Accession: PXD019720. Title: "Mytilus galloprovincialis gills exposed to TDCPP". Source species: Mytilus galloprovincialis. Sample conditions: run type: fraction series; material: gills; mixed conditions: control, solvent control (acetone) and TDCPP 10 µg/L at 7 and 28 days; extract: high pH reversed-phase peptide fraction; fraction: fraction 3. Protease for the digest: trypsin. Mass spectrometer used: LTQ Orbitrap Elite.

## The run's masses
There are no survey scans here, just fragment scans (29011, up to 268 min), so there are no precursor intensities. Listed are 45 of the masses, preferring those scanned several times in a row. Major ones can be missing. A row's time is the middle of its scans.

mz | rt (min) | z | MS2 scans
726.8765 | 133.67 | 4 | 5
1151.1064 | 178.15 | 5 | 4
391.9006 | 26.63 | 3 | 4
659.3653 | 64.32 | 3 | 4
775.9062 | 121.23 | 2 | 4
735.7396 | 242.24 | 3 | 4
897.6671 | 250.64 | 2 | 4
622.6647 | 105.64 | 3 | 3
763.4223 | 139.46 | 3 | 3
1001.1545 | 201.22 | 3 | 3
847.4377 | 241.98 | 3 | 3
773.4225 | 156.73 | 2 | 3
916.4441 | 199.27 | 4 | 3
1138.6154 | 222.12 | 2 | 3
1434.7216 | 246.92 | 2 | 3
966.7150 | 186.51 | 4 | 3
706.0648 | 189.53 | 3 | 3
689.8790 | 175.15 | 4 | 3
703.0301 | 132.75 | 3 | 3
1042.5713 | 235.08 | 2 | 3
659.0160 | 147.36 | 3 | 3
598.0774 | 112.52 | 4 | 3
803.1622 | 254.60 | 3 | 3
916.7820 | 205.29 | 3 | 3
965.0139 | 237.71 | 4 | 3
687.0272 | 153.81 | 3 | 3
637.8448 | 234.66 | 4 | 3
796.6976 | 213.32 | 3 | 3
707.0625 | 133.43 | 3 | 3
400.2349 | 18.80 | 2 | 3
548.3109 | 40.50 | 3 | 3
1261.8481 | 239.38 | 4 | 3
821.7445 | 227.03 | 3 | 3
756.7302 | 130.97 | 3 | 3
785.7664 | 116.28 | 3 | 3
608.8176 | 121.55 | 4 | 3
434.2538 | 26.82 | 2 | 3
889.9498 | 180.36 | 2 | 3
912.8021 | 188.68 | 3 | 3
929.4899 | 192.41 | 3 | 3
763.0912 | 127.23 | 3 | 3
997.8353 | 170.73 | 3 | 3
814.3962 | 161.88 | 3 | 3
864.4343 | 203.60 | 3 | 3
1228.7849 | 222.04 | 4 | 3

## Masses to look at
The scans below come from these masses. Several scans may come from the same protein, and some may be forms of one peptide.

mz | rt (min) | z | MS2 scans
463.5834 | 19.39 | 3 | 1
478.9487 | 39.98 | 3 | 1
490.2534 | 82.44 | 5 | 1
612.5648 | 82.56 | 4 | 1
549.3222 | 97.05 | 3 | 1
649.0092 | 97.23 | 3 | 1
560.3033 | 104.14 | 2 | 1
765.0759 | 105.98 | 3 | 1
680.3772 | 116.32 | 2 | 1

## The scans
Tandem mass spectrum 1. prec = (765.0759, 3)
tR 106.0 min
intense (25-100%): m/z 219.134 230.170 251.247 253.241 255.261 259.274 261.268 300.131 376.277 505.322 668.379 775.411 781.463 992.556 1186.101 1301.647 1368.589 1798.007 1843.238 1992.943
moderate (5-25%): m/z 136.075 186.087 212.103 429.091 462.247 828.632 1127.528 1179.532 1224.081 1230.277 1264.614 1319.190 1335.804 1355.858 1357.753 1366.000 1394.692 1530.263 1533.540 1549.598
Putative peptide: ANNVPIHNLEAQPNLYEK[+229.1629]
Confidence in the match: fairly confident
Could also be: -
Protein: Transporter (MGAL_10B032290, A0A8B6HK91)
Fragment assignments:
136.075 imm(Y)
186.087 b2
230.170 intact tag
300.131 b3
376.277 y1
462.247 PIHN internal
505.322 y2
668.379 y3
781.463 y4
992.556 y6
1301.647 b12

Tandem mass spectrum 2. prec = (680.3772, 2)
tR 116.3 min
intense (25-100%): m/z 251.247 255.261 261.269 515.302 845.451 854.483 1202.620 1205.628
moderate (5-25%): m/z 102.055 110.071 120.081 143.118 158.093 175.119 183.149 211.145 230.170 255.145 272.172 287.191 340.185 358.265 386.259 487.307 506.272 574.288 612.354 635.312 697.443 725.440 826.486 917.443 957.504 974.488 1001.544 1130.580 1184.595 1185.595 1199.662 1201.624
Putative peptide: [+229.1629]-GVEPIEFSPR
Confidence in the match: confident
Could also be: -
Protein: CXXC motif containing zinc binding protein (MGAL_10B053889, A0A8B6GJV2)
Fragment assignments:
102.055 imm(E)
120.081 imm(F)
158.093 y1-NH3
175.119 y1
183.149 PI-CO internal
211.145 PI internal
230.170 intact tag
255.145 y2-NH3
272.172 y2
287.191 b1
340.185 EPI internal
358.265 a2
386.259 b2
487.307 a3
506.272 y4
515.302 b3
574.288 PIEFS internal
612.354 b4
635.312 y5
697.443 a5
725.440 b5
826.486 a6
845.451 y7
854.483 b6
974.488 y8
1001.544 b7

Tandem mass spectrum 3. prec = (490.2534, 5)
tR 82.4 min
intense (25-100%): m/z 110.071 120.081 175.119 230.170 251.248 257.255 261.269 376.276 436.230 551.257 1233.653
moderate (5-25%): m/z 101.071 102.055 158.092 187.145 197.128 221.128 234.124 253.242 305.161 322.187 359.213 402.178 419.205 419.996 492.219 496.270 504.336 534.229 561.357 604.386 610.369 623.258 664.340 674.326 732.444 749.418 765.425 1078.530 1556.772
Putative peptide: [+229.1629]-EHQLRPQDHGEINLDNFR
Confidence in the match: confident
Could also be: -
Protein: Transporter (MGAL_10B032290, A0A8B6HK91)
Fragment assignments:
101.071 imm(Q)
102.055 imm(E)
110.071 imm(H)
120.081 imm(F)
158.092 y1-NH3
175.119 y1
230.170 intact tag
305.161 y2-NH3
322.187 y2
359.213 b1
419.205 y3-NH3
436.230 y3
496.270 b2
534.229 y4-NH3
551.257 y4
664.340 y5
1233.653 b8
1556.772 b11

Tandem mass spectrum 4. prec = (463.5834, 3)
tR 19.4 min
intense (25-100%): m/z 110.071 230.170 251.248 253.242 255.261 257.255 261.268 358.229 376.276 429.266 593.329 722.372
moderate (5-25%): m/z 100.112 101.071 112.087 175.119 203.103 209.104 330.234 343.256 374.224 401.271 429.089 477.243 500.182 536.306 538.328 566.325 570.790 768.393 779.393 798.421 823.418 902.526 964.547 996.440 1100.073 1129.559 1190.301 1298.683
Putative peptide: [+229.1629]-QAHTEGC[+57.0215]K[+229.1629]
Confidence in the match: confident
Could also be: -
Protein: Nuclear pore complex protein Nup37 (MGAL_10B045624, A0A8B6ECL3)
Fragment assignments:
101.071 imm(Q)
110.071 imm(H)
209.104 AH internal
230.170 intact tag
330.234 a1
358.229 b1
376.276 y1
401.271 a2
429.266 b2
536.306 y2
538.328 a3
566.325 b3
593.329 y3
722.372 y4
779.393 b5-NH3
823.418 y5
996.440 b7-NH3

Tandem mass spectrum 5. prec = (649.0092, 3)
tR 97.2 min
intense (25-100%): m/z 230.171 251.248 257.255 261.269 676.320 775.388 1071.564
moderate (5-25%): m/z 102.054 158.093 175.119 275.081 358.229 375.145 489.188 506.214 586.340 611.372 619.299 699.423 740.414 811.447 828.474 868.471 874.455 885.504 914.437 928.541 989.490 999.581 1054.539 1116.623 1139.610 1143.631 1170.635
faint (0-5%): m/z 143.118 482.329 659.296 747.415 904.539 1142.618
Putative peptide: [+229.1629]-RLEEAGADVVGINC[+57.0215]GR
Confidence in the match: confident
Could also be: -
Protein: Betaine-homocysteine S-methyltransferase (MGAL_10B076856, A0A8B6E202)
Fragment assignments:
102.054 imm(E)
158.093 y1-NH3
175.119 y1
230.171 intact tag
275.081 NC[+57.0215] internal
375.145 y3-NH3
482.329 b2-NH3
489.188 y4-NH3
506.214 y4
611.372 b3-NH3
619.299 y5
659.296 y6-NH3
676.320 y6
740.414 b4-NH3
775.388 y7
811.447 b5-NH3
828.474 b5
868.471 b6-NH3
874.455 y8
885.504 b6
989.490 y9
1054.539 b8-NH3
1071.564 b8
1170.635 b9

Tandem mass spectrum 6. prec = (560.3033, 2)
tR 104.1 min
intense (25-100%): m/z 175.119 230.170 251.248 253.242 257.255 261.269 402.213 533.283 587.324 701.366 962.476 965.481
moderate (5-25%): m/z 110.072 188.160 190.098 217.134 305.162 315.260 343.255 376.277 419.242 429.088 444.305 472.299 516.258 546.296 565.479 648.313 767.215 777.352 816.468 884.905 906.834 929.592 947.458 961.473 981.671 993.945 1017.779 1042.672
Putative peptide: [+229.1629]-IEDNPFR
Confidence in the match: leaning
Could also be: -
Protein: Uncharacterized protein (MGAL_10B051910, A0A8B6FEH6), if the peptide is right
Fragment assignments:
175.119 y1
230.170 intact tag
305.162 y2-NH3
315.260 a1
343.255 b1
402.213 y3-NH3
419.242 y3
444.305 a2
472.299 b2
516.258 y4-NH3
533.283 y4
587.324 b3
648.313 y5
701.366 b4
777.352 y6

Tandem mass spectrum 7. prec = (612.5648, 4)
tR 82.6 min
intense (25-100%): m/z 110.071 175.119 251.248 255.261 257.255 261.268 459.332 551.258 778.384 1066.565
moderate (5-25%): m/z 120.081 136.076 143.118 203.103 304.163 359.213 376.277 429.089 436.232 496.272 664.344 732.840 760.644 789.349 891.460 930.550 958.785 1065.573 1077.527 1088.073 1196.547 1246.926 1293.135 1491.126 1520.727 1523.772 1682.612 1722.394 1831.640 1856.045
The same neutral mass as scan 3, in a different charge state and at about the same time. Shared peaks include scan 3's b1, b2, y1, y3, y4 and y5.
Putative peptide: [+229.1629]-EHQLRPQDHGEINLDNFR
Confidence in the match: confident
Could also be: -
Protein: Transporter (MGAL_10B032290, A0A8B6HK91)
Fragment assignments:
110.071 imm(H)
120.081 imm(F)
175.119 y1
359.213 b1
436.232 y3
496.272 b2
551.258 y4
664.344 y5
778.384 y6
1077.527 y9

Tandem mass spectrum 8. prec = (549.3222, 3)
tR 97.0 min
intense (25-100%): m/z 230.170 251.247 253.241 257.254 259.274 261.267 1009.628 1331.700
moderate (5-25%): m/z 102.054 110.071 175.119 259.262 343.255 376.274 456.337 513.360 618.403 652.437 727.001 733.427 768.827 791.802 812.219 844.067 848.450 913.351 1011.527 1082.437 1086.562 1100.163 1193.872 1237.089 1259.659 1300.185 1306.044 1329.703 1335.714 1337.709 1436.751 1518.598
Putative peptide: [+229.1629]-LIGREDDLEK[+229.1629]
Confidence in the match: confident
Could also be: -
Protein: Betaine-homocysteine S-methyltransferase (MGAL_10B076856, A0A8B6E202)
Fragment assignments:
102.054 imm(E)
230.170 intact tag
343.255 b1
376.274 y1
456.337 b2
513.360 b3
618.403 y3
652.437 b4-NH3
733.427 y4
848.450 y5
1011.527 b7-NH3

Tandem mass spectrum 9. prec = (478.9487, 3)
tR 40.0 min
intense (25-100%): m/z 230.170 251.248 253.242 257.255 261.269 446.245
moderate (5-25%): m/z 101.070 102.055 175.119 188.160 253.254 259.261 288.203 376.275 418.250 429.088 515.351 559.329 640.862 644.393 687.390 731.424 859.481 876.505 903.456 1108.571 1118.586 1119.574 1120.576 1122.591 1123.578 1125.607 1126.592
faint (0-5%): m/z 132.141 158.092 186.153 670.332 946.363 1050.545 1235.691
Putative peptide: [+229.1629]-SELQSEK[+229.1629]R
Confidence in the match: confident
Could also be: -
Protein: AP-1 complex subunit beta-1 (MGAL_10B027472, A0A8B6DB68)
Fragment assignments:
101.070 imm(Q)
102.055 imm(E)
158.092 y1-NH3
175.119 y1
230.170 intact tag
418.250 a2
446.245 b2
515.351 y2-NH3
559.329 b3
644.393 y3-NH3
687.390 b4
731.424 y4-NH3
859.481 y5-NH3
876.505 y5
903.456 b6

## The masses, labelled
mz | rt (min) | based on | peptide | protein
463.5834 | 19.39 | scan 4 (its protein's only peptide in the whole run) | [+229.1629]-QAHTEGC[+57.0215]K[+229.1629] | Nuclear pore complex protein Nup37 (A0A8B6ECL3) (rests on one peptide)
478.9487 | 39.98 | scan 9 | [+229.1629]-SELQSEK[+229.1629]R | AP-1 complex subunit beta-1 (A0A8B6DB68)
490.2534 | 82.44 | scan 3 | [+229.1629]-EHQLRPQDHGEINLDNFR | Transporter (A0A8B6HK91)
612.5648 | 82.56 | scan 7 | [+229.1629]-EHQLRPQDHGEINLDNFR | Transporter (A0A8B6HK91)
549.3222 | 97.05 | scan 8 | [+229.1629]-LIGREDDLEK[+229.1629] | Betaine-homocysteine S-methyltransferase (A0A8B6E202)
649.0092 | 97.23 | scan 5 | [+229.1629]-RLEEAGADVVGINC[+57.0215]GR | Betaine-homocysteine S-methyltransferase (A0A8B6E202)
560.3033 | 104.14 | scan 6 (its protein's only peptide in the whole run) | [+229.1629]-IEDNPFR (uncertain) | Uncharacterized protein (A0A8B6FEH6), if the peptide is right (rests on one peptide)
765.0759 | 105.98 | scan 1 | ANNVPIHNLEAQPNLYEK[+229.1629] | Transporter (A0A8B6HK91)
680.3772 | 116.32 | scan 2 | [+229.1629]-GVEPIEFSPR | CXXC motif containing zinc binding protein (A0A8B6GJV2)

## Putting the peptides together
- Scans 1, 3 and 7: 2 peptides of Transporter (MGAL_10B032290, A0A8B6HK91). These scans cover residues 578-595 and 603-620 of its 635 residues.
- Scans 5 and 8: 2 peptides of Betaine-homocysteine S-methyltransferase (MGAL_10B076856, A0A8B6E202). These scans cover residues 78-87 and 198-213 of its 353 residues.